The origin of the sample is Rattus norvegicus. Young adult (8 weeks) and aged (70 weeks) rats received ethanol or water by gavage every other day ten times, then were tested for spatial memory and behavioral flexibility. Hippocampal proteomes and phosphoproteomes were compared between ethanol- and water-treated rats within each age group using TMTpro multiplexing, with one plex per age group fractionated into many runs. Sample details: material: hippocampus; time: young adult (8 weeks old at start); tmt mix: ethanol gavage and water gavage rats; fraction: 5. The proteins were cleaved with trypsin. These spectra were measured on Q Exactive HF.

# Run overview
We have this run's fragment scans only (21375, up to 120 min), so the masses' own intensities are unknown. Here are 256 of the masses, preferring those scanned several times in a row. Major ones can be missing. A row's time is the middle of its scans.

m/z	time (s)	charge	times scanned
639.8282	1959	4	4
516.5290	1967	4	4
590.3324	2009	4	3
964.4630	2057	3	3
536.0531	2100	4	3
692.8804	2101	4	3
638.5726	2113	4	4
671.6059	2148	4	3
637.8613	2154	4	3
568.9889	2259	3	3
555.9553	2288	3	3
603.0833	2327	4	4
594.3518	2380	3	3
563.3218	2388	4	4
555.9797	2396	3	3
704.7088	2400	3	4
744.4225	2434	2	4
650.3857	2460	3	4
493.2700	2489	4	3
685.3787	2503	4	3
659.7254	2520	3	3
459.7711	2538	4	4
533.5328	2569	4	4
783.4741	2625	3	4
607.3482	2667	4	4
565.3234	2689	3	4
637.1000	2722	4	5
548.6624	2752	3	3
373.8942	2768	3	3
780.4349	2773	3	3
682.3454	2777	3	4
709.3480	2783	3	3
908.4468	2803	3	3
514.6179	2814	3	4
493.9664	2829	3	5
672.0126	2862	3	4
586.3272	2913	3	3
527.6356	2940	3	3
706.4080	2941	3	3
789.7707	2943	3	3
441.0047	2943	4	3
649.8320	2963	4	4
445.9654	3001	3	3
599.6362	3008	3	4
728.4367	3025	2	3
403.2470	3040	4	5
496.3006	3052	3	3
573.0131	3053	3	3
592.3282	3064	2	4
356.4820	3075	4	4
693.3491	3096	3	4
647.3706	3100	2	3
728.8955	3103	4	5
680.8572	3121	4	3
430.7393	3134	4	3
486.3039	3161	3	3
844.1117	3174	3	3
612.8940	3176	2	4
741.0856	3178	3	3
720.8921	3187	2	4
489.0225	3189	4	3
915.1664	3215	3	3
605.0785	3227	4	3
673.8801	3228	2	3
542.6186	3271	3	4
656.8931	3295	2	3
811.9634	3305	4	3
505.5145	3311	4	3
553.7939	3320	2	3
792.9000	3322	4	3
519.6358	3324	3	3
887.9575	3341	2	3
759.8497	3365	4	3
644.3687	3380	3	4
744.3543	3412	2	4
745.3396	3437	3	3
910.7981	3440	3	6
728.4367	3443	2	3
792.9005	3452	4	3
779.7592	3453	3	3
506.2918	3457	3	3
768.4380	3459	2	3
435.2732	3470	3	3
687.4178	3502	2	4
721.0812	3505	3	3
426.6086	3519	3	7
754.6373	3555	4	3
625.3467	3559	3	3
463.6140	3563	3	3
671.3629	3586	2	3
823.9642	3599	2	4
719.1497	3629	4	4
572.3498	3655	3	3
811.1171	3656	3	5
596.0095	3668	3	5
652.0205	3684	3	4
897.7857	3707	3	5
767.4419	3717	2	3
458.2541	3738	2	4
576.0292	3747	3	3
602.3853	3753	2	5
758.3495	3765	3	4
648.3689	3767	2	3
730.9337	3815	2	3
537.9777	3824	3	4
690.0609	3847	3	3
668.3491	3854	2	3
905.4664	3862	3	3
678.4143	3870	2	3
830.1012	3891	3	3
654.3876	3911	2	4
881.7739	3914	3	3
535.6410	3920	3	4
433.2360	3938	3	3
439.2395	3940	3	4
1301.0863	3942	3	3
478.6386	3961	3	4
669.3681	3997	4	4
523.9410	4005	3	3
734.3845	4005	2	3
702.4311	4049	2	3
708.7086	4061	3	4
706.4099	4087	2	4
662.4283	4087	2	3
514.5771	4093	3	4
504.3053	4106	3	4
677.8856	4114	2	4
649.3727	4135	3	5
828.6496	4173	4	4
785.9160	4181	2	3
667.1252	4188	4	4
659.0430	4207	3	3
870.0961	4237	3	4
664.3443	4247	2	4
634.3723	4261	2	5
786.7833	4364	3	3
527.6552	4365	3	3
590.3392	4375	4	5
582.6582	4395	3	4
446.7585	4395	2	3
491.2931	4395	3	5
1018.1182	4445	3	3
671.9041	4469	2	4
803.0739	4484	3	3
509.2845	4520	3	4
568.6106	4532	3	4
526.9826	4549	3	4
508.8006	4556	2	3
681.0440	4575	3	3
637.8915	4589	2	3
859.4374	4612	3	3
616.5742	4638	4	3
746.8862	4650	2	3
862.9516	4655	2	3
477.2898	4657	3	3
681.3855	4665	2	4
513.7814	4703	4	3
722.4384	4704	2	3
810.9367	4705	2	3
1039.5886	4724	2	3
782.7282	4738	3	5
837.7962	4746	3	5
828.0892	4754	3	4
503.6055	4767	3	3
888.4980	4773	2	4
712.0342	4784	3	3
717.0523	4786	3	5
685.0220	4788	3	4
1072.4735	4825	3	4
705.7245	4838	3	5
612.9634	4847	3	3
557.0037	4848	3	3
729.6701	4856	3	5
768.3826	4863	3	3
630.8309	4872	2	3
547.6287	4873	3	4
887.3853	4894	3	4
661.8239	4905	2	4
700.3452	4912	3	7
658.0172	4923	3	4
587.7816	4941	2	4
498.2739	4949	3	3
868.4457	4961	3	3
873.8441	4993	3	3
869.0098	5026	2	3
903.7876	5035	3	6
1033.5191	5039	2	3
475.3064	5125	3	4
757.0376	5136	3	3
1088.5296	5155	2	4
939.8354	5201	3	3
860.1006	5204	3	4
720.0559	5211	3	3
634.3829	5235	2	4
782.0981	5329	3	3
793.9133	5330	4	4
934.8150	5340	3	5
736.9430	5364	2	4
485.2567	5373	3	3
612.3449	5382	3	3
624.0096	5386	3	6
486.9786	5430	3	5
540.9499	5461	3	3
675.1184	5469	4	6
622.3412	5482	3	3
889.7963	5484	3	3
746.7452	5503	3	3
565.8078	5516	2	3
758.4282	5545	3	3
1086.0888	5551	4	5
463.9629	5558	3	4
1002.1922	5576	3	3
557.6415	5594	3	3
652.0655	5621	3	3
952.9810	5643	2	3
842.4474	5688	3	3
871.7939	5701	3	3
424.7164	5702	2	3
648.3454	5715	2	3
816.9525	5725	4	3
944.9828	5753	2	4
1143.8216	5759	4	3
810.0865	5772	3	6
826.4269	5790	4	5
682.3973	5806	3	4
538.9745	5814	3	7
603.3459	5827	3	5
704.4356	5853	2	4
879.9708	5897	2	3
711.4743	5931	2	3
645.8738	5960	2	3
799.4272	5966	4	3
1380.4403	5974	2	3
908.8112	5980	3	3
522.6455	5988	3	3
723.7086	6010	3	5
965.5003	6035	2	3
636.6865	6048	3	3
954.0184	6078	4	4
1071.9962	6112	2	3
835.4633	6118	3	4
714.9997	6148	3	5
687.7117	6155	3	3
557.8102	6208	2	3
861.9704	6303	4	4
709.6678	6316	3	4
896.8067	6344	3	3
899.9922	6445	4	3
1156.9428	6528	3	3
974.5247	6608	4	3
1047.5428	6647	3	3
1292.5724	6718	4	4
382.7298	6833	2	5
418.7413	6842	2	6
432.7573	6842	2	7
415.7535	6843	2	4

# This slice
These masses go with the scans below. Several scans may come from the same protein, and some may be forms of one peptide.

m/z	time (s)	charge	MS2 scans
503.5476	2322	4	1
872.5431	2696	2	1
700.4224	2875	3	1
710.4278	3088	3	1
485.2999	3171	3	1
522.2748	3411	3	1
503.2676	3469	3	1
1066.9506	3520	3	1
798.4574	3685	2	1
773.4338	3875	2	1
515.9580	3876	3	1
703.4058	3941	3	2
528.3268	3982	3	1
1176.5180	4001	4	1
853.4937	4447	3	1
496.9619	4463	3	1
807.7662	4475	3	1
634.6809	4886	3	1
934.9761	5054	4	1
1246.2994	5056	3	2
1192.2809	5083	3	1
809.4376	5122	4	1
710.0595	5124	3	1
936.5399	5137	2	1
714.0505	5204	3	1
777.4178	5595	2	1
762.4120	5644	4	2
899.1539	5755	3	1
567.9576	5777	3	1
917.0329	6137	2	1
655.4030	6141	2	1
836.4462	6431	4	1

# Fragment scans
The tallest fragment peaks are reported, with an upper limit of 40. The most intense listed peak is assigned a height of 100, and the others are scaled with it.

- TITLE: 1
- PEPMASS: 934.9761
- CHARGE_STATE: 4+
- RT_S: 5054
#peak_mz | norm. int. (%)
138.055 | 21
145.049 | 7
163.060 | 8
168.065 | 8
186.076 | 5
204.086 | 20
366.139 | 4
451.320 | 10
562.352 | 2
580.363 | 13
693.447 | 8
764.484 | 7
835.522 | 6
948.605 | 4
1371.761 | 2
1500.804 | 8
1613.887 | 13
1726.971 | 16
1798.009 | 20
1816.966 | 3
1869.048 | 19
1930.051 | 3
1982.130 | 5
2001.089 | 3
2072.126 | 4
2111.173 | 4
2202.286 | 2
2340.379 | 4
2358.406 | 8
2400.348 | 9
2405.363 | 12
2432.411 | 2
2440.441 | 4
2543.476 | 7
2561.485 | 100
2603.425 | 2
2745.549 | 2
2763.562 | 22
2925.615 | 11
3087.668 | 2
Peptide candidates:
1. (tmtpro)-N(HexNAc2Hex6)STK(tmtpro)EEILAALEK(tmtpro): 0.90
Annotation: 451.320 (y1), 580.363 (y2), 693.447 (y3), 764.484 (y4), 835.522 (y5), 948.605 (y6), 562.352 (y2-H2O), 138.055 (HexNAc fragment), 168.065 (HexNAc-2H2O), 186.076 (HexNAc-H2O), 204.086 (HexNAc), 366.139 (HexHexNAc), 2358.406 (Y0), 2561.485 (Y1)

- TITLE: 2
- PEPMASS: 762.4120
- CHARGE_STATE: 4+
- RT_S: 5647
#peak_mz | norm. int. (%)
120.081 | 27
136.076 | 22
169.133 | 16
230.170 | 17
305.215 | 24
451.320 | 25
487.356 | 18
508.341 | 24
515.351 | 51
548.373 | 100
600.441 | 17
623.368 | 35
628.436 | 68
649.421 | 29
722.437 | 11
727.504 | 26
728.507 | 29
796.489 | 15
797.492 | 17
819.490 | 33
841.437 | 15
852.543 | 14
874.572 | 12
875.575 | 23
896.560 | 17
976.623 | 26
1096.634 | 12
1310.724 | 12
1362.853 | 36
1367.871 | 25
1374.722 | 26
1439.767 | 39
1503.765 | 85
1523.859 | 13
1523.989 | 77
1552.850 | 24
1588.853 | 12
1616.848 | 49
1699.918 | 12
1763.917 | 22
Peptide candidates:
1. (tmtpro)-DK(tmtpro)PM(ox)YDEIFYTLSPVDGK(tmtpro): 0.99
Annotation: 451.320 (y1), 508.341 (y2), 623.368 (y3), 722.437 (y4), 819.490 (y5), 852.543 (b2), 1096.634 (b4), 1374.722 (b6), 1503.765 (b7), 1616.848 (b8), 1763.917 (b9), 1310.724 (b6-CH4SO), 1439.767 (b7-CH4SO), 1552.850 (b8-CH4SO), 1699.918 (b9-CH4SO), 1588.853 (a8), 120.081 (imm. F), 136.076 (imm. Y), 305.215 (tag ion)

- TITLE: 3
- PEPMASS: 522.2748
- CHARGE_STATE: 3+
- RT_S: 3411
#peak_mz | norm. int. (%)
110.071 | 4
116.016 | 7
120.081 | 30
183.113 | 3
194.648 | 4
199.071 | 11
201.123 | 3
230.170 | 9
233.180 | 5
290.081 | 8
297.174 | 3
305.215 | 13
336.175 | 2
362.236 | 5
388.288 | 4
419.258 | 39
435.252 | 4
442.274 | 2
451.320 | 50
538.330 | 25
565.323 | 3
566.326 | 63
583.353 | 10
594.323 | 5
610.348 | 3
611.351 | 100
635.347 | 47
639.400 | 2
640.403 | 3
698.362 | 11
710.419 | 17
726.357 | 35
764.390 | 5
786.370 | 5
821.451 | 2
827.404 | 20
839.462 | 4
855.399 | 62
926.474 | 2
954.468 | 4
Peptide candidates:
1. (tmtpro)-GGFC(cam)EVC(cam)K(tmtpro): 0.99
Annotation: 451.320 (y1), 611.351 (y2), 710.419 (y3), 839.462 (y4), 362.236 (b1), 419.258 (b2), 566.326 (b3), 726.357 (b4), 855.399 (b5), 954.468 (b6), 594.323 (y2-NH3), 821.451 (y4-H2O), 538.330 (a3), 698.362 (a4), 827.404 (a5), 926.474 (a6), 290.081 (internal-C(cam)E), 120.081 (imm. F), 305.215 (tag ion)

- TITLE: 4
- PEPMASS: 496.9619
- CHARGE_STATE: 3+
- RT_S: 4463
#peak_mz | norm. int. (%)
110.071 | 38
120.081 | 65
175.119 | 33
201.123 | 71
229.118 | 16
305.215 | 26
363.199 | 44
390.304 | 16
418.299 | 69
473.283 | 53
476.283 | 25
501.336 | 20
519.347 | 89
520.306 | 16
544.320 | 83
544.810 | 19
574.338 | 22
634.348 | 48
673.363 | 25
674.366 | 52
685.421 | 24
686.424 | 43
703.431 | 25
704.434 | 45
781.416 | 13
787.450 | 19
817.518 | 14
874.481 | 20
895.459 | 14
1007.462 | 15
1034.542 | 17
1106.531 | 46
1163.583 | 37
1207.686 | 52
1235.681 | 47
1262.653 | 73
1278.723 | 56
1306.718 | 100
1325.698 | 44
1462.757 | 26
Peptide candidates:
1. (tmtpro)-LTPSLEAGLQR: 0.99
Annotation: 175.119 (y1), 473.283 (y4), 544.320 (y5), 673.363 (y6), 418.299 (b1), 519.347 (b2), 703.431 (b4), 501.336 (b2-H2O), 685.421 (b4-H2O), 390.304 (a1), 305.215 (tag ion)

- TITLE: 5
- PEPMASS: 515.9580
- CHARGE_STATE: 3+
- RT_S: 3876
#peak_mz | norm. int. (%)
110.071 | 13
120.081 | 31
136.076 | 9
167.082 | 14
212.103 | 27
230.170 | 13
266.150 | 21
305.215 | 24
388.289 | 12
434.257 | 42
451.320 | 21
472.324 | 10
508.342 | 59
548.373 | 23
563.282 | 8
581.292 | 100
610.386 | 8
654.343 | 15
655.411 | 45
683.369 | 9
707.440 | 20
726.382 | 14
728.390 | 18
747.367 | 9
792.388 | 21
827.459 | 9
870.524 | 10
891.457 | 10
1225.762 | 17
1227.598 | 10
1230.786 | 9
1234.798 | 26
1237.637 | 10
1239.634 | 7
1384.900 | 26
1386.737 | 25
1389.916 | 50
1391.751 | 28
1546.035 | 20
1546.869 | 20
Peptide candidates:
1. (tmtpro)-EM(ox)PNVFGK(tmtpro): 0.99
Annotation: 451.320 (y1), 508.342 (y2), 655.411 (y3), 434.257 (b1), 581.292 (b2), 792.388 (b4), 891.457 (b5), 563.282 (b2-H2O), 728.390 (b4-CH4SO), 827.459 (b5-CH4SO), 120.081 (imm. F), 305.215 (tag ion)

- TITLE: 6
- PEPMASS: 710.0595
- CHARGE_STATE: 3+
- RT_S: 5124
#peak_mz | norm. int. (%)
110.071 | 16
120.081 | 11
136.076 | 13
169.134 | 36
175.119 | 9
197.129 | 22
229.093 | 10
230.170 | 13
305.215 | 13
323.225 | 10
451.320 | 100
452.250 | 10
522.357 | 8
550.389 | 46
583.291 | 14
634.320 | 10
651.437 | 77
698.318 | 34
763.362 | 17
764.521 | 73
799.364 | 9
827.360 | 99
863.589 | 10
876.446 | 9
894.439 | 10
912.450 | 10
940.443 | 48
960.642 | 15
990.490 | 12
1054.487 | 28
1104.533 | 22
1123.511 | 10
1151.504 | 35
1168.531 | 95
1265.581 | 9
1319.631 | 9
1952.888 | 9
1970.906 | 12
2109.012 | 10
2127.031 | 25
Peptide candidates:
1. (tmtpro)-M(ox)MDEINNPVLTVK(tmtpro): 0.90
2. (tmtpro)-MM(ox)DEINNPVLTVK(tmtpro): 0.10
Annotation for the first candidate: 451.320 (y1), 550.389 (y2), 651.437 (y3), 764.521 (y4), 863.589 (y5), 960.642 (y6), 452.250 (b1), 583.291 (b2), 698.318 (b3), 827.360 (b4), 940.443 (b5), 1054.487 (b6), 1168.531 (b7), 1265.581 (b8), 634.320 (b3-CH4SO), 763.362 (b4-CH4SO), 876.446 (b5-CH4SO), 990.490 (b6-CH4SO), 1104.533 (b7-CH4SO), 1151.504 (b7-NH3), 799.364 (a4), 912.450 (a5), 169.134 (internal-PV-CO), 197.129 (internal-PV), 229.093 (internal-NN), 305.215 (tag ion)

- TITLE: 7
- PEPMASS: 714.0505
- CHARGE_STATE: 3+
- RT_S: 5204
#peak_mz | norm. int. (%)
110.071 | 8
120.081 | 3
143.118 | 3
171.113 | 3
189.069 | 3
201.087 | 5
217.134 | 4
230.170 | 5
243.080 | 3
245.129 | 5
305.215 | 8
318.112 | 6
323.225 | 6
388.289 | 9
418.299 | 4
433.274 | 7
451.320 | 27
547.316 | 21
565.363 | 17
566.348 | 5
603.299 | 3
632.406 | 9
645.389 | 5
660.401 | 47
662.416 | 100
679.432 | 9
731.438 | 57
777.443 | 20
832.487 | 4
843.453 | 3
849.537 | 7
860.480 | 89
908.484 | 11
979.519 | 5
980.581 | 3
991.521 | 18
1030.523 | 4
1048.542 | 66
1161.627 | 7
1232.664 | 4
Peptide candidates:
1. (tmtpro)-QNLAEMGLAMDPNK(tmtpro): 0.99
Annotation: 451.320 (y1), 565.363 (y2), 662.416 (y3), 777.443 (y4), 908.484 (y5), 979.519 (y6), 433.274 (b1), 547.316 (b2), 660.401 (b3), 731.438 (b4), 860.480 (b5), 991.521 (b6), 1048.542 (b7), 1161.627 (b8), 1232.664 (b9), 645.389 (y3-NH3), 843.453 (b5-NH3), 1030.523 (b7-H2O), 632.406 (a3), 832.487 (a5), 143.118 (internal-GL-CO), 171.113 (internal-GL), 189.069 (internal-MG), 201.087 (internal-AE), 318.112 (internal-EMG), 305.215 (tag ion)

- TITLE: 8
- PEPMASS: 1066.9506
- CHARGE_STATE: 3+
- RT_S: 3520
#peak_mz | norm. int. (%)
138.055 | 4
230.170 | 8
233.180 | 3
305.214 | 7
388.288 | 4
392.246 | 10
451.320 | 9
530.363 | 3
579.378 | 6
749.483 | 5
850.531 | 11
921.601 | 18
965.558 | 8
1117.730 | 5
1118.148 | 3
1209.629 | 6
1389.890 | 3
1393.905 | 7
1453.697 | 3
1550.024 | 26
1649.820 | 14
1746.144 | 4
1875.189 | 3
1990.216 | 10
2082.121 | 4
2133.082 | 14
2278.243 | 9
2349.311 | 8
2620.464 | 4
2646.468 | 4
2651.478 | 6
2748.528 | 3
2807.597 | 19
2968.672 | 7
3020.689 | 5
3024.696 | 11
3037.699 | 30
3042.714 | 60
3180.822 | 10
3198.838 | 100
Peptide candidates:
1. (tmtpro)-SPK(tmtpro)PVK(tmtpro)PVEDEDDTGLQK(tmtpro): 0.99
Annotation: 451.320 (y1), 579.378 (y2), 749.483 (y4), 850.531 (y5), 965.558 (y6), 1209.629 (y8), 1453.697 (y10), 1649.820 (y12), 2082.121 (y13), 2278.243 (y15), 2807.597 (y17), 392.246 (b1), 921.601 (b3), 1117.730 (b5), 1550.024 (b6), 1746.144 (b8), 1875.189 (b9), 1990.216 (b10), 2349.311 (b13), 2620.464 (b16), 2748.528 (b17), 3198.838 (precursor), 305.214 (tag ion)

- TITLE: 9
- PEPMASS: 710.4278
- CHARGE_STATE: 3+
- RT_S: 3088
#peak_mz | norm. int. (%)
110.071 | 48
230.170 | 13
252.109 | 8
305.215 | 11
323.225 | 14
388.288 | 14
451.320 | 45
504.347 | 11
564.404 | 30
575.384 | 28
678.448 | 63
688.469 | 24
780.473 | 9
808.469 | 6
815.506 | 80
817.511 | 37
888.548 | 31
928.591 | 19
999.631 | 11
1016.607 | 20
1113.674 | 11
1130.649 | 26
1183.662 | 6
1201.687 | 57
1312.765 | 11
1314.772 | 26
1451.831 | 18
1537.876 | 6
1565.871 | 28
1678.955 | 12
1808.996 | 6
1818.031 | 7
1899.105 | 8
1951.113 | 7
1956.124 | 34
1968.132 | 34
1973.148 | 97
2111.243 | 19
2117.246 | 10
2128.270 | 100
Peptide candidates: unidentified

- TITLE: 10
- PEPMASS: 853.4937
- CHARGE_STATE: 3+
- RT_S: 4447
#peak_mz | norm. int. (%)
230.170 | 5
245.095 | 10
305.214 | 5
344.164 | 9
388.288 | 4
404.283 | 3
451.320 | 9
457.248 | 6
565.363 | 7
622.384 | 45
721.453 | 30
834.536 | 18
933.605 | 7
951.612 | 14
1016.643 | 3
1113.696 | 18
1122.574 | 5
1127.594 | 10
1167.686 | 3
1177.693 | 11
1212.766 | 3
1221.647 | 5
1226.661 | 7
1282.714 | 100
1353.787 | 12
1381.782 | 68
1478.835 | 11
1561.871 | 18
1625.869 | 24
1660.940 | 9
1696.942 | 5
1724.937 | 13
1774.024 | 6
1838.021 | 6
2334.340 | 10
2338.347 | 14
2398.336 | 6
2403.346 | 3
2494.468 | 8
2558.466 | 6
Peptide candidates:
1. (tmtpro)-VK(tmtpro)DSEDVPM(ox)VLVGNK(tmtpro): 0.99
Annotation: 451.320 (y1), 565.363 (y2), 622.384 (y3), 721.453 (y4), 834.536 (y5), 933.605 (y6), 1177.693 (y8), 404.283 (b1), 951.612 (b3), 1167.686 (b5), 1282.714 (b6), 1381.782 (b7), 1478.835 (b8), 1625.869 (b9), 1724.937 (b10), 1838.021 (b11), 1016.643 (y7-CH4SO), 1113.696 (y8-CH4SO), 1212.766 (y9-CH4SO), 1561.871 (b9-CH4SO), 1660.940 (b10-CH4SO), 1774.024 (b11-CH4SO), 1353.787 (a7), 1696.942 (a10), 2558.466 (precursor), 245.095 (internal-PM(ox)), 344.164 (internal-VPM(ox)), 457.248 (internal-PM(ox)VL), 305.214 (tag ion)

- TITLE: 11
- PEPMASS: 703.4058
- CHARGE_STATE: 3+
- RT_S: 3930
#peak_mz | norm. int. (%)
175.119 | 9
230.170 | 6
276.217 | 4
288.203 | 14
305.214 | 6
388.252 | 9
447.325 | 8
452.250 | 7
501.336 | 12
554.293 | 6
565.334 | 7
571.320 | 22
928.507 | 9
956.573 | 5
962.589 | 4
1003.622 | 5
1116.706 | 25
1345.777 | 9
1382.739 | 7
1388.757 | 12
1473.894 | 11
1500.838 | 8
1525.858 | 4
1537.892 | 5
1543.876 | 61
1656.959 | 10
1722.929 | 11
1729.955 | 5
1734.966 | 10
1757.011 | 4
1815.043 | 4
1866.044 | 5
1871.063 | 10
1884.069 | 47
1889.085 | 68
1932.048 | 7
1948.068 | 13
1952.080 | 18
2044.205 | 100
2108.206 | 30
Peptide candidates:
1. (tmtpro)-M(ox)IPTNDLK(tmtpro)PGELR: 0.99
Annotation: 175.119 (y1), 288.203 (y2), 571.320 (y5), 1003.622 (y6), 1116.706 (y7), 1345.777 (y9), 1543.876 (y11), 1656.959 (y12), 452.250 (b1), 565.334 (b2), 1537.892 (b8), 554.293 (y5-NH3), 1525.858 (y11-H2O), 501.336 (b2-CH4SO), 928.507 (b6-CH4SO), 1473.894 (b8-CH4SO), 1757.011 (b11-CH4SO), 2108.206 (precursor), 305.214 (tag ion)

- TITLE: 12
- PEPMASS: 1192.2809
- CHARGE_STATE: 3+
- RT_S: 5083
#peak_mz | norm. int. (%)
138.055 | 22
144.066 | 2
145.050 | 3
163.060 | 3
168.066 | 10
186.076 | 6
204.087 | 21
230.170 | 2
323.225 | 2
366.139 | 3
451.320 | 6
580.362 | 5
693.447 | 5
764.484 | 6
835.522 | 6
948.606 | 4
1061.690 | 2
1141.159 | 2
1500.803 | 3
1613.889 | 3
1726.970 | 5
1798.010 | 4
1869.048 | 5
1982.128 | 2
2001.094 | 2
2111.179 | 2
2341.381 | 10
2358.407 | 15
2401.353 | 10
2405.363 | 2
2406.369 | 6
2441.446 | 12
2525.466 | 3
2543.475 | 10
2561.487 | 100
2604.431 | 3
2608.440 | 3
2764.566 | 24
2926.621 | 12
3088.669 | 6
Peptide candidates:
1. (tmtpro)-N(HexNAc2Hex5)STK(tmtpro)EEILAALEK(tmtpro): 0.90
Annotation: 451.320 (y1), 580.362 (y2), 693.447 (y3), 764.484 (y4), 835.522 (y5), 948.606 (y6), 1061.690 (y7), 138.055 (HexNAc fragment), 144.066 (HexNAc fragment), 168.066 (HexNAc-2H2O), 186.076 (HexNAc-H2O), 204.087 (HexNAc), 366.139 (HexHexNAc), 2358.407 (Y0), 2561.487 (Y1), 2764.566 (Y2), 2926.621 (Y3), 3088.669 (Y4)

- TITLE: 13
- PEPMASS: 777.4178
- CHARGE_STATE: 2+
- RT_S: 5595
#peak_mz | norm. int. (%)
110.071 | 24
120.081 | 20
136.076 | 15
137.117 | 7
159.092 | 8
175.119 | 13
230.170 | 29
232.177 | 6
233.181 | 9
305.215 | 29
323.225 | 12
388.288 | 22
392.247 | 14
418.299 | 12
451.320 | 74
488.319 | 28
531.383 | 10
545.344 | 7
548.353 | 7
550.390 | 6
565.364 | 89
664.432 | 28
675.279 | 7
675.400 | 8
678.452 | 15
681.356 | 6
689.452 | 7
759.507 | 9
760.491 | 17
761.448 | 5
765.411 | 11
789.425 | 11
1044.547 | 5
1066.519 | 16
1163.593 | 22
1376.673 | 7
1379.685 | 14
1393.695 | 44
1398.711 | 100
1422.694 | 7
Peptide candidates:
1. (tmtpro)-SPFEWDIVTR: 0.90
Annotation: 175.119 (y1), 488.319 (y4), 789.425 (y6), 392.247 (b1), 765.411 (b4), 1066.519 (b6), 120.081 (imm. F), 159.092 (imm. W), 305.215 (tag ion)

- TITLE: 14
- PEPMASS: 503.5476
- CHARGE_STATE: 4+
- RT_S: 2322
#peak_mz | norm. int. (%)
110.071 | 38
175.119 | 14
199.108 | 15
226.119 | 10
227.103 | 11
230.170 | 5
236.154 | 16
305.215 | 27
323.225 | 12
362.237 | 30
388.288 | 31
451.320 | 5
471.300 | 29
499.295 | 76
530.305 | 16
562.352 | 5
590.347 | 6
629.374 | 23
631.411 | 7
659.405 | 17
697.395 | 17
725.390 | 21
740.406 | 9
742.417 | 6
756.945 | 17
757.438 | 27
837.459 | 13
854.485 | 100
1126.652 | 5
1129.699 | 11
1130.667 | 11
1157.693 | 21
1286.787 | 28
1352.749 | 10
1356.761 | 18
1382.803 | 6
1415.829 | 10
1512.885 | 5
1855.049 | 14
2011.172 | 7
Peptide candidates:
1. (tmtpro)-GHPEK(tmtpro)PQVNLQR: 0.99
Annotation: 175.119 (y1), 530.305 (y4), 629.374 (y5), 757.438 (y6), 854.485 (y7), 1286.787 (y8), 1415.829 (y9), 1512.885 (y10), 756.945 (y10^2+), 362.237 (b1), 499.295 (b2), 725.390 (b4), 1157.693 (b5), 1382.803 (b7), 740.406 (y6-NH3), 837.459 (y7-NH3), 471.300 (a2), 697.395 (a4), 1129.699 (a5), 2011.172 (precursor), 199.108 (internal-PE-CO), 226.119 (internal-PQ), 227.103 (internal-PE), 562.352 (internal-EK(tmtpro)), 659.405 (internal-PEK(tmtpro)), 110.071 (imm. H), 305.215 (tag ion)

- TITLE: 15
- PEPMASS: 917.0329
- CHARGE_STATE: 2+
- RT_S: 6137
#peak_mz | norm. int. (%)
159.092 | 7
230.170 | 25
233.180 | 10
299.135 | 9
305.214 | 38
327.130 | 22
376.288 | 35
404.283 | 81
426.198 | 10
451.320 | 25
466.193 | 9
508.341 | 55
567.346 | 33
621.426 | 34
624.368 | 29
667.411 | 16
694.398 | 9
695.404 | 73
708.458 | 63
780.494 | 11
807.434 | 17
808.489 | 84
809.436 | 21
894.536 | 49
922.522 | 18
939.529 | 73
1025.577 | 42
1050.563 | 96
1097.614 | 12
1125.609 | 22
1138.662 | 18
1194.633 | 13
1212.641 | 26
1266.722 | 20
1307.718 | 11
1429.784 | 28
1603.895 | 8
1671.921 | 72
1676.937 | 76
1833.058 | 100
Peptide candidates:
1. (tmtpro)-VYGALMWSLGK(tmtpro): 0.99
Annotation: 451.320 (y1), 508.341 (y2), 621.426 (y3), 708.458 (y4), 894.536 (y5), 1025.577 (y6), 1138.662 (y7), 1266.722 (y9), 1429.784 (y10), 404.283 (b1), 567.346 (b2), 624.368 (b3), 695.404 (b4), 808.489 (b5), 939.529 (b6), 1125.609 (b7), 1212.641 (b8), 1194.633 (b8-H2O), 1307.718 (b9-H2O), 376.288 (a1), 667.411 (a4), 780.494 (a5), 1097.614 (a7), 1833.058 (precursor), 159.092 (imm. W), 305.214 (tag ion)

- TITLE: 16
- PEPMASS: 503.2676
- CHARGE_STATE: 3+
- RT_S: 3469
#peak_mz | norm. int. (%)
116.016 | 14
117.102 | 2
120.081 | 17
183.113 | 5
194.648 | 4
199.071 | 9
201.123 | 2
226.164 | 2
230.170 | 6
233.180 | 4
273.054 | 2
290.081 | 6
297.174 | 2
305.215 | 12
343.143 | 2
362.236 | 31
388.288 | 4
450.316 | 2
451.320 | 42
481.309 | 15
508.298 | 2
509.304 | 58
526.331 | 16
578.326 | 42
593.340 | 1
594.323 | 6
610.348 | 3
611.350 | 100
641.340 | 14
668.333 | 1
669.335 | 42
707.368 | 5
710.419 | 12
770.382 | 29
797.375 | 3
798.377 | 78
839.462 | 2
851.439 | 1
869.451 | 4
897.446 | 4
Relative to scan 3, the neutral mass is about 57.02 Da lighter. Recurring here: that scan's b1, y1, y2, y3 and y4. Moved by the same mass: scan 3's b3 to 509.304 (b2 here), b4 to 669.335 (b3 here), b5 to 798.377 (b4 here), b6 to 897.446 (b5 here).
Peptide candidates:
1. (tmtpro)-GFC(cam)EVC(cam)K(tmtpro): 0.99
Annotation: 451.320 (y1), 226.164 (y1^2+), 611.350 (y2), 710.419 (y3), 839.462 (y4), 362.236 (b1), 509.304 (b2), 669.335 (b3), 798.377 (b4), 897.446 (b5), 593.340 (y2-H2O), 594.323 (y2-NH3), 481.309 (a2), 641.340 (a3), 770.382 (a4), 869.451 (a5), 290.081 (internal-C(cam)E), 120.081 (imm. F), 305.215 (tag ion)

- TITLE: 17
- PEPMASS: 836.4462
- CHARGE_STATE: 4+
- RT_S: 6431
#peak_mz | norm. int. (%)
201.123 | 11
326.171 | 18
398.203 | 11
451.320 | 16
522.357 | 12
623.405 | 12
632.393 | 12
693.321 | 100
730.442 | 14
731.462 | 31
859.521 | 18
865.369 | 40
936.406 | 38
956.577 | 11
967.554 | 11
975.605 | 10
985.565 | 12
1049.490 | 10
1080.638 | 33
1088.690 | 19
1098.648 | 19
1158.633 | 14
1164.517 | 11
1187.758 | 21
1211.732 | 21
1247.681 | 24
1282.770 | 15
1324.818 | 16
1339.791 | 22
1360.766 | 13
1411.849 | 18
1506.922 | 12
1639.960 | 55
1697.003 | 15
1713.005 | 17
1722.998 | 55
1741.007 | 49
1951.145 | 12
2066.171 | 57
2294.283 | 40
Peptide candidates:
1. (tmtpro)-TLLETLLVHSLDTPLDIDIAGDPEYER: 0.99
Annotation: 693.321 (y5), 865.369 (y7), 936.406 (y8), 1049.490 (y9), 1164.517 (y10), 975.605 (b6), 1088.690 (b7), 1187.758 (b8), 1324.818 (b9), 1411.849 (b10), 1639.960 (b12), 1741.007 (b13), 1951.145 (b15), 2066.171 (b16), 2294.283 (b18), 1506.922 (b11-H2O), 1722.998 (b13-H2O), 1713.005 (a13), 201.123 (internal-SL), 326.171 (internal-PLD)

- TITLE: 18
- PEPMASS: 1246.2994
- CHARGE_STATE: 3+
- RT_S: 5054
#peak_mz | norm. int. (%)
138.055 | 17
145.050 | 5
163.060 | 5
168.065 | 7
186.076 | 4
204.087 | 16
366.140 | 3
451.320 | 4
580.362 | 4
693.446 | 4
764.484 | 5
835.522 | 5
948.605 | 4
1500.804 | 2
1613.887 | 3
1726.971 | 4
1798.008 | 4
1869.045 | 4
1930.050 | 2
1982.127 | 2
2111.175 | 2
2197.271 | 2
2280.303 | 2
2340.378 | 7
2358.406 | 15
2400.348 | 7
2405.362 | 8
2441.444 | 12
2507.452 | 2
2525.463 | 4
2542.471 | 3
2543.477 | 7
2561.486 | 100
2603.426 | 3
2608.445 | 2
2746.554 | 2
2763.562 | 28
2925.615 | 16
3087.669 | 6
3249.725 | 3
Peptide candidates:
1. (tmtpro)-N(HexNAc2Hex6)STK(tmtpro)EEILAALEK(tmtpro): 0.90
Annotation: 451.320 (y1), 580.362 (y2), 693.446 (y3), 764.484 (y4), 835.522 (y5), 948.605 (y6), 138.055 (HexNAc fragment), 168.065 (HexNAc-2H2O), 186.076 (HexNAc-H2O), 204.087 (HexNAc), 366.140 (HexHexNAc), 2358.406 (Y0), 2561.486 (Y1)

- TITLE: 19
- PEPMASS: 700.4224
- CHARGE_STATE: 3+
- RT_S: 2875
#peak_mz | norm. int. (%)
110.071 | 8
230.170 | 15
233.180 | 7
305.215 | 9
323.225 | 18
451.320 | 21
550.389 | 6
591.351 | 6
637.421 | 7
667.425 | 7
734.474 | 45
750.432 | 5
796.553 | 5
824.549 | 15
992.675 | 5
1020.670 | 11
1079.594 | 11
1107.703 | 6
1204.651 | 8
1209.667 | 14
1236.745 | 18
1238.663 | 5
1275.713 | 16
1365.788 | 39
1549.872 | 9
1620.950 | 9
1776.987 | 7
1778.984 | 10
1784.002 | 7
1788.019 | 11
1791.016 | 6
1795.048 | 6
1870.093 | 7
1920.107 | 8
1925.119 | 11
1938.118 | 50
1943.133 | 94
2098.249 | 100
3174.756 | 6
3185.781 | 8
Peptide candidates:
1. (tmtpro)-K(tmtpro)VGVDEVSPEK(tmtpro): 0.45
2. (tmtpro)-SPK(tmtpro)IDSEVSPK(tmtpro): 0.20
3. (tmtpro)-SK(tmtpro)PIDSEVSPK(tmtpro): 0.05
4. (tmtpro)-GK(tmtpro)PEDVMPSVK(tmtpro): 0.05
Annotation for the first candidate: 451.320 (y1), 992.675 (b4), 1107.703 (b5), 1236.745 (b6), 305.215 (tag ion)

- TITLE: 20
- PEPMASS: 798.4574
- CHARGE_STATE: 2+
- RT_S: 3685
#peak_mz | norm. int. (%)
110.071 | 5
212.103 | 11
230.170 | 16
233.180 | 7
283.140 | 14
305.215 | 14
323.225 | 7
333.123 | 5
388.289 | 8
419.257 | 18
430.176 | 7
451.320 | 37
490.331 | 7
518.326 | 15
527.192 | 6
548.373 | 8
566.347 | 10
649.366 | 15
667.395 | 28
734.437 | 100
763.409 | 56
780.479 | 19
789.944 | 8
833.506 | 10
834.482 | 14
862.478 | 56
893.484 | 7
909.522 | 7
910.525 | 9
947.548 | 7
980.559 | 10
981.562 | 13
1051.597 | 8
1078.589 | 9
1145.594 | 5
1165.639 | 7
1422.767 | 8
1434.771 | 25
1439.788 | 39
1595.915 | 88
Peptide candidates:
1. (tmtpro)-NVMNVPGEK(tmtpro): 0.99
Annotation: 451.320 (y1), 734.437 (y4), 833.506 (y5), 947.548 (y6), 1078.589 (y7), 419.257 (b1), 518.326 (b2), 649.366 (b3), 763.409 (b4), 862.478 (b5), 1145.594 (b8), 490.331 (a2), 834.482 (a5), 789.944 (precursor-NH3^2+), 1595.915 (precursor), 305.215 (tag ion)

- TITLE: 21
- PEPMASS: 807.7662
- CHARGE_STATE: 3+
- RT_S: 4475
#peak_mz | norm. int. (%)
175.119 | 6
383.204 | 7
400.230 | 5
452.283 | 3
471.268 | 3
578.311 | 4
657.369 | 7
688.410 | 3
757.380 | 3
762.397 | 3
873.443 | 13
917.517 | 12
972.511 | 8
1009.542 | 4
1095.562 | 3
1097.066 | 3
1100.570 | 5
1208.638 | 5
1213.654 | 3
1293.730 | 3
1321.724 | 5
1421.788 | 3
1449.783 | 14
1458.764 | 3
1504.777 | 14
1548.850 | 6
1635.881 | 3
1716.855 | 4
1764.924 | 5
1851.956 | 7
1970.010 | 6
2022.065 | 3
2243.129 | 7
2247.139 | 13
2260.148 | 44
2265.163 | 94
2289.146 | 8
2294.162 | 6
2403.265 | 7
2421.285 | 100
Peptide candidates:
1. (tmtpro)-FPRPDYQLQVSESVAPGAR: 0.99
Annotation: 175.119 (y1), 400.230 (y4), 471.268 (y5), 657.369 (y7), 873.443 (y9), 972.511 (y10), 1100.570 (y11), 1213.654 (y12), 1504.777 (y14), 1716.855 (y16), 1970.010 (y18), 452.283 (b1), 917.517 (b5), 1208.638 (b7), 1321.724 (b8), 1449.783 (b9), 1548.850 (b10), 1635.881 (b11), 1764.924 (b12), 1851.956 (b13), 2022.065 (b15), 383.204 (y4-NH3), 688.410 (b3-NH3), 1293.730 (a8), 1421.788 (a9), 2421.285 (precursor)

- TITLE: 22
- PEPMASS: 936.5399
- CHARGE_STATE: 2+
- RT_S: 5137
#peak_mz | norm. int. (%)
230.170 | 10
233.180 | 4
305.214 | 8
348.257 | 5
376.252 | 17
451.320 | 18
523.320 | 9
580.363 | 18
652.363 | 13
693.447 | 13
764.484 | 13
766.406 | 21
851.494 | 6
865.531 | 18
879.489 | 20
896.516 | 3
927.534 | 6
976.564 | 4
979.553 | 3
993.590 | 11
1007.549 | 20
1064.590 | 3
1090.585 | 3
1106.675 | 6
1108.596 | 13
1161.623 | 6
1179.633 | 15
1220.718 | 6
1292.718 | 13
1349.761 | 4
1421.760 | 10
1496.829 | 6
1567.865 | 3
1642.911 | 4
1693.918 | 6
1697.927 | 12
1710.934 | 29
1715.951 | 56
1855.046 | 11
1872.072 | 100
Peptide candidates:
1. (tmtpro)-AFENLQTAIEK(tmtpro): 0.99
Annotation: 451.320 (y1), 580.363 (y2), 693.447 (y3), 764.484 (y4), 865.531 (y5), 993.590 (y6), 1106.675 (y7), 1220.718 (y8), 1349.761 (y9), 1496.829 (y10), 376.252 (b1), 523.320 (b2), 652.363 (b3), 766.406 (b4), 879.489 (b5), 1007.549 (b6), 1108.596 (b7), 1179.633 (b8), 1292.718 (b9), 1421.760 (b10), 976.564 (y6-NH3), 1090.585 (b7-H2O), 1161.623 (b8-H2O), 348.257 (a1), 851.494 (a5), 979.553 (a6), 927.534 (precursor-H2O^2+), 1872.072 (precursor), 305.214 (tag ion)

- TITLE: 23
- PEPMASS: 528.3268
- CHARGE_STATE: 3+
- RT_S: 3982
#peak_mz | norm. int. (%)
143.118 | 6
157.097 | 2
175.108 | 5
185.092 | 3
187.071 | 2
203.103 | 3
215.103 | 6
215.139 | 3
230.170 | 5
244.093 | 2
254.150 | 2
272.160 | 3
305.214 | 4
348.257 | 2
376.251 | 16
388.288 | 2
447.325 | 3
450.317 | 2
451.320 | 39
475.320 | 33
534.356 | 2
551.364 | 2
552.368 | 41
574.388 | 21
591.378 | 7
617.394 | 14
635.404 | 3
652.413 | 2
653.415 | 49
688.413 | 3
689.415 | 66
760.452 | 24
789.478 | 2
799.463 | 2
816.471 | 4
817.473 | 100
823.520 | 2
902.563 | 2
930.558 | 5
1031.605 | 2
Peptide candidates:
1. (tmtpro)-AVVDAGITTK(tmtpro): 0.99
Annotation: 451.320 (y1), 552.368 (y2), 653.415 (y3), 823.520 (y5), 376.251 (b1), 475.320 (b2), 574.388 (b3), 689.415 (b4), 760.452 (b5), 817.473 (b6), 930.558 (b7), 1031.605 (b8), 534.356 (y2-H2O), 635.404 (y3-H2O), 799.463 (b6-H2O), 348.257 (a1), 447.325 (a2), 789.478 (a6), 902.563 (a7), 175.108 (internal-TT-CO), 185.092 (internal-TT-H2O), 187.071 (internal-DA), 203.103 (internal-TT), 215.103 (internal-VD), 215.139 (internal-IT), 244.093 (internal-DAG), 254.150 (internal-GIT-H2O), 272.160 (internal-GIT), 305.214 (tag ion)

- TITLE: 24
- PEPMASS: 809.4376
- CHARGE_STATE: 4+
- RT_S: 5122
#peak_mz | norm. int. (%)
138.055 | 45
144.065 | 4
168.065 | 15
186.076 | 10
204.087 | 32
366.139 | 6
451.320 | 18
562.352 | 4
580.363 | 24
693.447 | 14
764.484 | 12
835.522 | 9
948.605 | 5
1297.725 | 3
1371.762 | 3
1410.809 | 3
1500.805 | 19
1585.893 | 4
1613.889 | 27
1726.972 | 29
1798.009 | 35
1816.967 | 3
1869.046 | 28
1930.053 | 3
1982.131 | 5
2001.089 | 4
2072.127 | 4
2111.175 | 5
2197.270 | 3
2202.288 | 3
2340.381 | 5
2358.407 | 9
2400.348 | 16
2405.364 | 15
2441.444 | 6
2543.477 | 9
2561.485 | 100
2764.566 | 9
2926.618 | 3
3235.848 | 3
Peptide candidates:
1. (tmtpro)-N(HexNAc2Hex2Fuc1)STK(tmtpro)EEILAALEK(tmtpro): 0.90
Annotation: 451.320 (y1), 580.363 (y2), 693.447 (y3), 764.484 (y4), 835.522 (y5), 948.605 (y6), 1297.725 (b6), 1410.809 (b7), 562.352 (y2-H2O), 138.055 (HexNAc fragment), 144.065 (HexNAc fragment), 168.065 (HexNAc-2H2O), 186.076 (HexNAc-H2O), 204.087 (HexNAc), 366.139 (HexHexNAc), 2358.407 (Y0), 2561.485 (Y1), 2764.566 (Y2), 2926.618 (Y3)

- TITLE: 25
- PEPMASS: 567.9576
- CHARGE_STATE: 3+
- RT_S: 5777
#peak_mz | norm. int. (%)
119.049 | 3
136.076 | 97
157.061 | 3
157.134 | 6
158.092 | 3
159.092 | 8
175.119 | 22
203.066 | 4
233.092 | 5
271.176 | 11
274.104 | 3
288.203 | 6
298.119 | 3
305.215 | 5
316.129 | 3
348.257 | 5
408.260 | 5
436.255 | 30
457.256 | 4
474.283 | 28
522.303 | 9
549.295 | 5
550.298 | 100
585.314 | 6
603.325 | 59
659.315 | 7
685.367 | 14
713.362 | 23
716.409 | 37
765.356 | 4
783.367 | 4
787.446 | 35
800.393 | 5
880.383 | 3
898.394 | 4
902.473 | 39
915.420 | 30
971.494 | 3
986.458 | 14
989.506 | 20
Peptide candidates:
1. (tmtpro)-MNYSDAIEWLR: 0.99
Annotation: 175.119 (y1), 288.203 (y2), 474.283 (y3), 603.325 (y4), 716.409 (y5), 787.446 (y6), 902.473 (y7), 989.506 (y8), 436.255 (b1), 550.298 (b2), 713.362 (b3), 800.393 (b4), 915.420 (b5), 986.458 (b6), 158.092 (y1-NH3), 271.176 (y2-NH3), 457.256 (y3-NH3), 585.314 (y4-H2O), 971.494 (y8-H2O), 783.367 (b4-NH3), 898.394 (b5-NH3), 408.260 (a1), 522.303 (a2), 685.367 (a3), 203.066 (internal-SD), 274.104 (internal-SDA), 298.119 (internal-EW-H2O), 316.129 (internal-EW), 136.076 (imm. Y), 159.092 (imm. W), 305.215 (tag ion)

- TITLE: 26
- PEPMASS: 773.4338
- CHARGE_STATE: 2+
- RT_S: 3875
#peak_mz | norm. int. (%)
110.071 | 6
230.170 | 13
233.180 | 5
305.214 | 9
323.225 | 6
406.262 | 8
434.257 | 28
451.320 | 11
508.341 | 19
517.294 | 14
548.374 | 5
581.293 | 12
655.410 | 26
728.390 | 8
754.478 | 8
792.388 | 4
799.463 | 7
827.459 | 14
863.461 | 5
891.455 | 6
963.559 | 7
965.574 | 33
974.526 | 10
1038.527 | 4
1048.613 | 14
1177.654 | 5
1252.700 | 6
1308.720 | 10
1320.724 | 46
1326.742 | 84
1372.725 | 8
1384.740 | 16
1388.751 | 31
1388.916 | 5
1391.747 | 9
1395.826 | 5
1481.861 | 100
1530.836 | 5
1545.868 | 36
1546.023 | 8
Same neutral mass as scan 5, in a different charge state and at about the same time. Recurring here: that scan's b1, b2, b4, b5, y1, y2 and y3.
Peptide candidates:
1. (tmtpro)-EM(ox)PNVFGK(tmtpro): 0.99
Annotation: 451.320 (y1), 508.341 (y2), 655.410 (y3), 754.478 (y4), 965.574 (y6), 434.257 (b1), 581.293 (b2), 792.388 (b4), 891.455 (b5), 1038.527 (b6), 1048.613 (y7-CH4SO), 517.294 (b2-CH4SO), 728.390 (b4-CH4SO), 827.459 (b5-CH4SO), 974.526 (b6-CH4SO), 406.262 (a1), 863.461 (a5), 1545.868 (precursor), 305.214 (tag ion)

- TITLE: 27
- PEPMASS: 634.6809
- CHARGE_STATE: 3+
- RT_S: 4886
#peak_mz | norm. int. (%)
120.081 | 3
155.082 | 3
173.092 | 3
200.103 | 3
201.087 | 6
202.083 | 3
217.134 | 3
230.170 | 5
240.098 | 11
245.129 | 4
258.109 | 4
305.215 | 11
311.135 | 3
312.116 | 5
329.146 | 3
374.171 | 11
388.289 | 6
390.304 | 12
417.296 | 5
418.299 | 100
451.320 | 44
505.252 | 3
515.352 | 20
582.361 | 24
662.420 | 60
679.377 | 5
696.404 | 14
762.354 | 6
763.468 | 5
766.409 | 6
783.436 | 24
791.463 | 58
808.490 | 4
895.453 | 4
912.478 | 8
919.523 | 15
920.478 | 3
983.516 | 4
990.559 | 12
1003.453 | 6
Peptide candidates:
1. (tmtpro)-LPFEQAESNMK(tmtpro): 0.99
Annotation: 451.320 (y1), 582.361 (y2), 696.404 (y3), 783.436 (y4), 912.478 (y5), 983.516 (y6), 418.299 (b1), 515.352 (b2), 662.420 (b3), 791.463 (b4), 919.523 (b5), 990.559 (b6), 679.377 (y3-NH3), 766.409 (y4-NH3), 895.453 (y5-NH3), 390.304 (a1), 763.468 (a4), 173.092 (internal-AE-CO), 200.103 (internal-QA), 201.087 (internal-AE), 202.083 (internal-SN), 217.134 (internal-PF-CO), 240.098 (internal-EQ-H2O), 245.129 (internal-PF), 258.109 (internal-EQ), 311.135 (internal-EQA-H2O), 329.146 (internal-EQA), 374.171 (internal-PFE), 120.081 (imm. F), 305.215 (tag ion)

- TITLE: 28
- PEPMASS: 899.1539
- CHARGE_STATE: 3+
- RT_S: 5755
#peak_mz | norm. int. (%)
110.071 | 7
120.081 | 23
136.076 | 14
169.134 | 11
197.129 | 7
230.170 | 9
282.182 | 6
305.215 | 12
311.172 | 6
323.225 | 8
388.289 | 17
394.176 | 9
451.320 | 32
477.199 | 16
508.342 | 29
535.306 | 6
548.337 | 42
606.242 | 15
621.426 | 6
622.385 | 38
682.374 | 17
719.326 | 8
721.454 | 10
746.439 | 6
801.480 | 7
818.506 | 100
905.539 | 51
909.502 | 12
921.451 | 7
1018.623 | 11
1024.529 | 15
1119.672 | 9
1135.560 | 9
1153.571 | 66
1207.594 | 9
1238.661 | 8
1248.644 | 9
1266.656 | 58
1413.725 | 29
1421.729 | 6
Peptide candidates:
1. DK(tmtpro)PTYDEIFYTLSPVNGK(tmtpro): 0.99
Annotation: 451.320 (y1), 508.342 (y2), 622.385 (y3), 721.454 (y4), 818.506 (y5), 905.539 (y6), 1018.623 (y7), 1119.672 (y8), 548.337 (b2), 746.439 (b4), 909.502 (b5), 1024.529 (b6), 1153.571 (b7), 1266.656 (b8), 1413.725 (b9), 801.480 (y5-NH3), 1135.560 (b7-H2O), 1248.644 (b8-H2O), 1238.661 (a8), 169.134 (internal-PV-CO), 197.129 (internal-PV), 311.172 (internal-PVN), 477.199 (internal-PTYD), 606.242 (internal-PTYDE), 719.326 (internal-PTYDEI), 120.081 (imm. F), 136.076 (imm. Y), 305.215 (tag ion)

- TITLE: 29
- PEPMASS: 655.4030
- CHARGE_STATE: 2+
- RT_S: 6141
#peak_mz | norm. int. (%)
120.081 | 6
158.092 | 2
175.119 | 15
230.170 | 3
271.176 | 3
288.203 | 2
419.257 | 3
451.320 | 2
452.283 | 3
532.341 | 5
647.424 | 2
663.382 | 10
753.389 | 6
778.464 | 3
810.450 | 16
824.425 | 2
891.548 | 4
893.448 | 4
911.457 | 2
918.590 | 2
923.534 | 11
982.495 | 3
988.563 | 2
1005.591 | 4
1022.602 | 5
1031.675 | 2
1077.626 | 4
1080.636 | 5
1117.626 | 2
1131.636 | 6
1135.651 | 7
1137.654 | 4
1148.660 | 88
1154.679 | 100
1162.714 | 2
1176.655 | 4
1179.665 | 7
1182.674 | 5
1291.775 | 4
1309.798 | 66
Peptide candidates:
1. (tmtpro)-NLMFLVLR: 0.99
Annotation: 175.119 (y1), 288.203 (y2), 647.424 (y5), 778.464 (y6), 891.548 (y7), 419.257 (b1), 532.341 (b2), 663.382 (b3), 810.450 (b4), 923.534 (b5), 1022.602 (b6), 158.092 (y1-NH3), 271.176 (y2-NH3), 1309.798 (precursor), 120.081 (imm. F)

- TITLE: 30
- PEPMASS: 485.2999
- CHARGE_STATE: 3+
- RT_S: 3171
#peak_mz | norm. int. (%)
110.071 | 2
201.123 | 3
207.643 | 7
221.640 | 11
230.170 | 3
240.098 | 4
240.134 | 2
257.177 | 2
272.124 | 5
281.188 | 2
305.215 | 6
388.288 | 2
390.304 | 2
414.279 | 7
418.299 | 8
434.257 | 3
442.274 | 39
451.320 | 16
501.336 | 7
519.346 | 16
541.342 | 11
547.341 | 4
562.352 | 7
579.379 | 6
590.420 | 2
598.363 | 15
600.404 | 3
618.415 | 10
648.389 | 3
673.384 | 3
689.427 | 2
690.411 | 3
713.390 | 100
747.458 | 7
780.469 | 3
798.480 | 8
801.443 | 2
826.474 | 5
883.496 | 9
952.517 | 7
Peptide candidates:
1. (tmtpro)-ITVEQQK(tmtpro): 0.98
Annotation: 451.320 (y1), 579.379 (y2), 418.299 (b1), 519.346 (b2), 618.415 (b3), 747.458 (b4), 562.352 (y2-NH3), 689.427 (y3-H2O), 690.411 (y3-NH3), 501.336 (b2-H2O), 600.404 (b3-H2O), 390.304 (a1), 590.420 (a3), 305.215 (tag ion)

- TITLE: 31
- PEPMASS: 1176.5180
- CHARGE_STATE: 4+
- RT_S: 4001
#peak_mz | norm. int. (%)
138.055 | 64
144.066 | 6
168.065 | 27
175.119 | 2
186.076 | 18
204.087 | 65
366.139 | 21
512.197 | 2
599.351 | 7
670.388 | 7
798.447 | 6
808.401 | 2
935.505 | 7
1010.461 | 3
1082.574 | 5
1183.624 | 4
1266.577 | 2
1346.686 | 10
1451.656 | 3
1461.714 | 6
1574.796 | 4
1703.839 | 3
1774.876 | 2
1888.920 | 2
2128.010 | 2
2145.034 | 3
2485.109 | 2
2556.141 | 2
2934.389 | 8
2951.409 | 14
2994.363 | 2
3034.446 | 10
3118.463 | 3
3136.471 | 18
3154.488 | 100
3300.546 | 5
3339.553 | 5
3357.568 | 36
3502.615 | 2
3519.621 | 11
Peptide candidates:
1. (tmtpro)-ANDSDQGANAEIDYTFHQAPEVVR plus an N-glycan near 1752 Da; its composition is open: 0.90
Annotation: 175.119 (y1), 599.351 (y5), 670.388 (y6), 798.447 (y7), 935.505 (y8), 1082.574 (y9), 1183.624 (y10), 1346.686 (y11), 1461.714 (y12), 1574.796 (y13), 1703.839 (y14), 1774.876 (y15), 1888.920 (y16), 2145.034 (y19), 2128.010 (y19-NH3), 138.055 (HexNAc fragment), 144.066 (HexNAc fragment), 168.065 (HexNAc-2H2O), 186.076 (HexNAc-H2O), 204.087 (HexNAc), 366.139 (HexHexNAc), 2951.409 (Y0), 3154.488 (Y1), 3357.568 (Y2), 3519.621 (Y3)

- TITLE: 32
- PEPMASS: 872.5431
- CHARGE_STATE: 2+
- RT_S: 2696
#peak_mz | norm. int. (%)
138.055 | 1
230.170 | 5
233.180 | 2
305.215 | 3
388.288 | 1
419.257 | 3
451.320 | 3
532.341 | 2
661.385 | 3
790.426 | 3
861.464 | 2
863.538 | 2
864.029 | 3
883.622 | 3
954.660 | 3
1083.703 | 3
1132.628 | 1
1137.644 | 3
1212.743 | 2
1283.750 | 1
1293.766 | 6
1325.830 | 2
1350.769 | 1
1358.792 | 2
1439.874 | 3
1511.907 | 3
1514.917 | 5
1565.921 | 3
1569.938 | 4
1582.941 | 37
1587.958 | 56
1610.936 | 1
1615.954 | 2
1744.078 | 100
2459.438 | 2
Peptide candidates:
1. (tmtpro)-NLEEAK(tmtpro)K(tmtpro): 0.90
Annotation: 451.320 (y1), 883.622 (y2), 954.660 (y3), 1083.703 (y4), 1212.743 (y5), 1325.830 (y6), 419.257 (b1), 532.341 (b2), 661.385 (b3), 790.426 (b4), 861.464 (b5), 1293.766 (b6), 863.538 (precursor-H2O^2+), 864.029 (precursor-NH3^2+), 1744.078 (precursor), 305.215 (tag ion)

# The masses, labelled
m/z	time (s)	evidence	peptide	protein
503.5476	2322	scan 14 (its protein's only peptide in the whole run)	(tmtpro)-GHPEK(tmtpro)PQVNLQR	Man2b2 (rests on one peptide)
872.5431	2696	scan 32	(tmtpro)-NLEEAK(tmtpro)K(tmtpro)	Nars1
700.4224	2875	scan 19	(tmtpro)-K(tmtpro)VGVDEVSPEK(tmtpro) (only a guess)	-
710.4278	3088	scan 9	unassigned	-
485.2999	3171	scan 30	(tmtpro)-ITVEQQK(tmtpro)	Rab8a
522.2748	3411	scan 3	(tmtpro)-GGFC(cam)EVC(cam)K(tmtpro)	Psap
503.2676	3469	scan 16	(tmtpro)-GFC(cam)EVC(cam)K(tmtpro)	Psap
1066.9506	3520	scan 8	(tmtpro)-SPK(tmtpro)PVK(tmtpro)PVEDEDDTGLQK(tmtpro)	Pcdh1
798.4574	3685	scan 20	(tmtpro)-NVMNVPGEK(tmtpro)	Ppp1r13b
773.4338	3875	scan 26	(tmtpro)-EM(ox)PNVFGK(tmtpro)	Ehd1
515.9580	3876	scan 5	(tmtpro)-EM(ox)PNVFGK(tmtpro)	Ehd1
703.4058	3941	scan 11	(tmtpro)-M(ox)IPTNDLK(tmtpro)PGELR	Mt-co2
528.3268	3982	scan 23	(tmtpro)-AVVDAGITTK(tmtpro)	Pals2
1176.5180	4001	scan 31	(tmtpro)-ANDSDQGANAEIDYTFHQAPEVVR carrying about 1752 Da of N-glycan of unsettled composition	Pcdh1
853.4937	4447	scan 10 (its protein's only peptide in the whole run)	(tmtpro)-VK(tmtpro)DSEDVPM(ox)VLVGNK(tmtpro)	Kras (rests on one peptide)
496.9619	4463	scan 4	(tmtpro)-LTPSLEAGLQR	Vps11
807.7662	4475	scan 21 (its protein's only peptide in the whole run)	(tmtpro)-FPRPDYQLQVSESVAPGAR	Pcdhac2 (rests on one peptide)
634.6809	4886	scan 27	(tmtpro)-LPFEQAESNMK(tmtpro)	Vps11
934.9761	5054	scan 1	(tmtpro)-N(HexNAc2Hex6)STK(tmtpro)EEILAALEK(tmtpro)	Psap
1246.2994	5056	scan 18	(tmtpro)-N(HexNAc2Hex6)STK(tmtpro)EEILAALEK(tmtpro)	Psap
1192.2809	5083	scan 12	(tmtpro)-N(HexNAc2Hex5)STK(tmtpro)EEILAALEK(tmtpro)	Psap
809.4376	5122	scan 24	(tmtpro)-N(HexNAc2Hex2Fuc1)STK(tmtpro)EEILAALEK(tmtpro)	Psap
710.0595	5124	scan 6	(tmtpro)-M(ox)MDEINNPVLTVK(tmtpro) (site uncertain)	Mt-co2
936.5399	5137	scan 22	(tmtpro)-AFENLQTAIEK(tmtpro)	Pals2
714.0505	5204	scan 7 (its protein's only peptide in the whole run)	(tmtpro)-QNLAEMGLAMDPNK(tmtpro)	Nop16 (rests on one peptide)
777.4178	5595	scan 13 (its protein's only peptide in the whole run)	(tmtpro)-SPFEWDIVTR	Abca2 (rests on one peptide)
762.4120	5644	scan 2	(tmtpro)-DK(tmtpro)PM(ox)YDEIFYTLSPVDGK(tmtpro)	Ehd3
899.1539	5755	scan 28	DK(tmtpro)PTYDEIFYTLSPVNGK(tmtpro)	Ehd1
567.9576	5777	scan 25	(tmtpro)-MNYSDAIEWLR	Nars1
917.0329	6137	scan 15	(tmtpro)-VYGALMWSLGK(tmtpro)	Ehd3 (or a close relative)
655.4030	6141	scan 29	(tmtpro)-NLMFLVLR	Nars1
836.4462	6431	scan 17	(tmtpro)-TLLETLLVHSLDTPLDIDIAGDPEYER	Pcdh1

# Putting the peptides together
- Scans 1, 3, 12, 16, 18 and 24: 3 peptides of Prosaposin (Psap, P10960). These scans cover residues 436-443 and 456-468 of its 554 residues.
- Scans 2 and 15: 2 peptides of EH domain-containing protein 3 (Ehd3, Q8R491). These scans cover residues 232-242 and 444-461 of its 535 residues. 1 of the peptides could also come from a close relative.
- Scans 4 and 27: 2 peptides of Vacuolar protein sorting-associated protein 11 homolog (Vps11, D3ZTB4). These scans cover residues 536-546 and 921-931 of its 941 residues.
- Scans 5, 26 and 28: 2 peptides of EH domain-containing protein 1 (Ehd1, Q641Z6). These scans cover residues 317-324 and 444-461 of its 534 residues.
- Scans 6 and 11: 2 peptides of Cytochrome c oxidase subunit 2 (Mt-co2, P00406). These scans cover residues 86-98 and 122-134 of its 227 residues.
- Scans 8, 17 and 31: 3 peptides of Protocadherin 1 (Pcdh1, A0A8I5XVV3). These scans cover residues 297-320, 813-839 and 911-928 of its 1231 residues.
- Scans 22 and 23: 2 peptides of Protein associated with LIN7 2, MAGUK p55 family member (Pals2, B5DFE0). These scans cover residues 496-505 and 542-552 of its 566 residues.
- Scans 25, 29 and 32: 3 peptides of Asparagine--tRNA ligase, cytoplasmic (Nars1, F1LPV0). These scans cover residues 105-111, 154-161 and 402-412 of its 559 residues.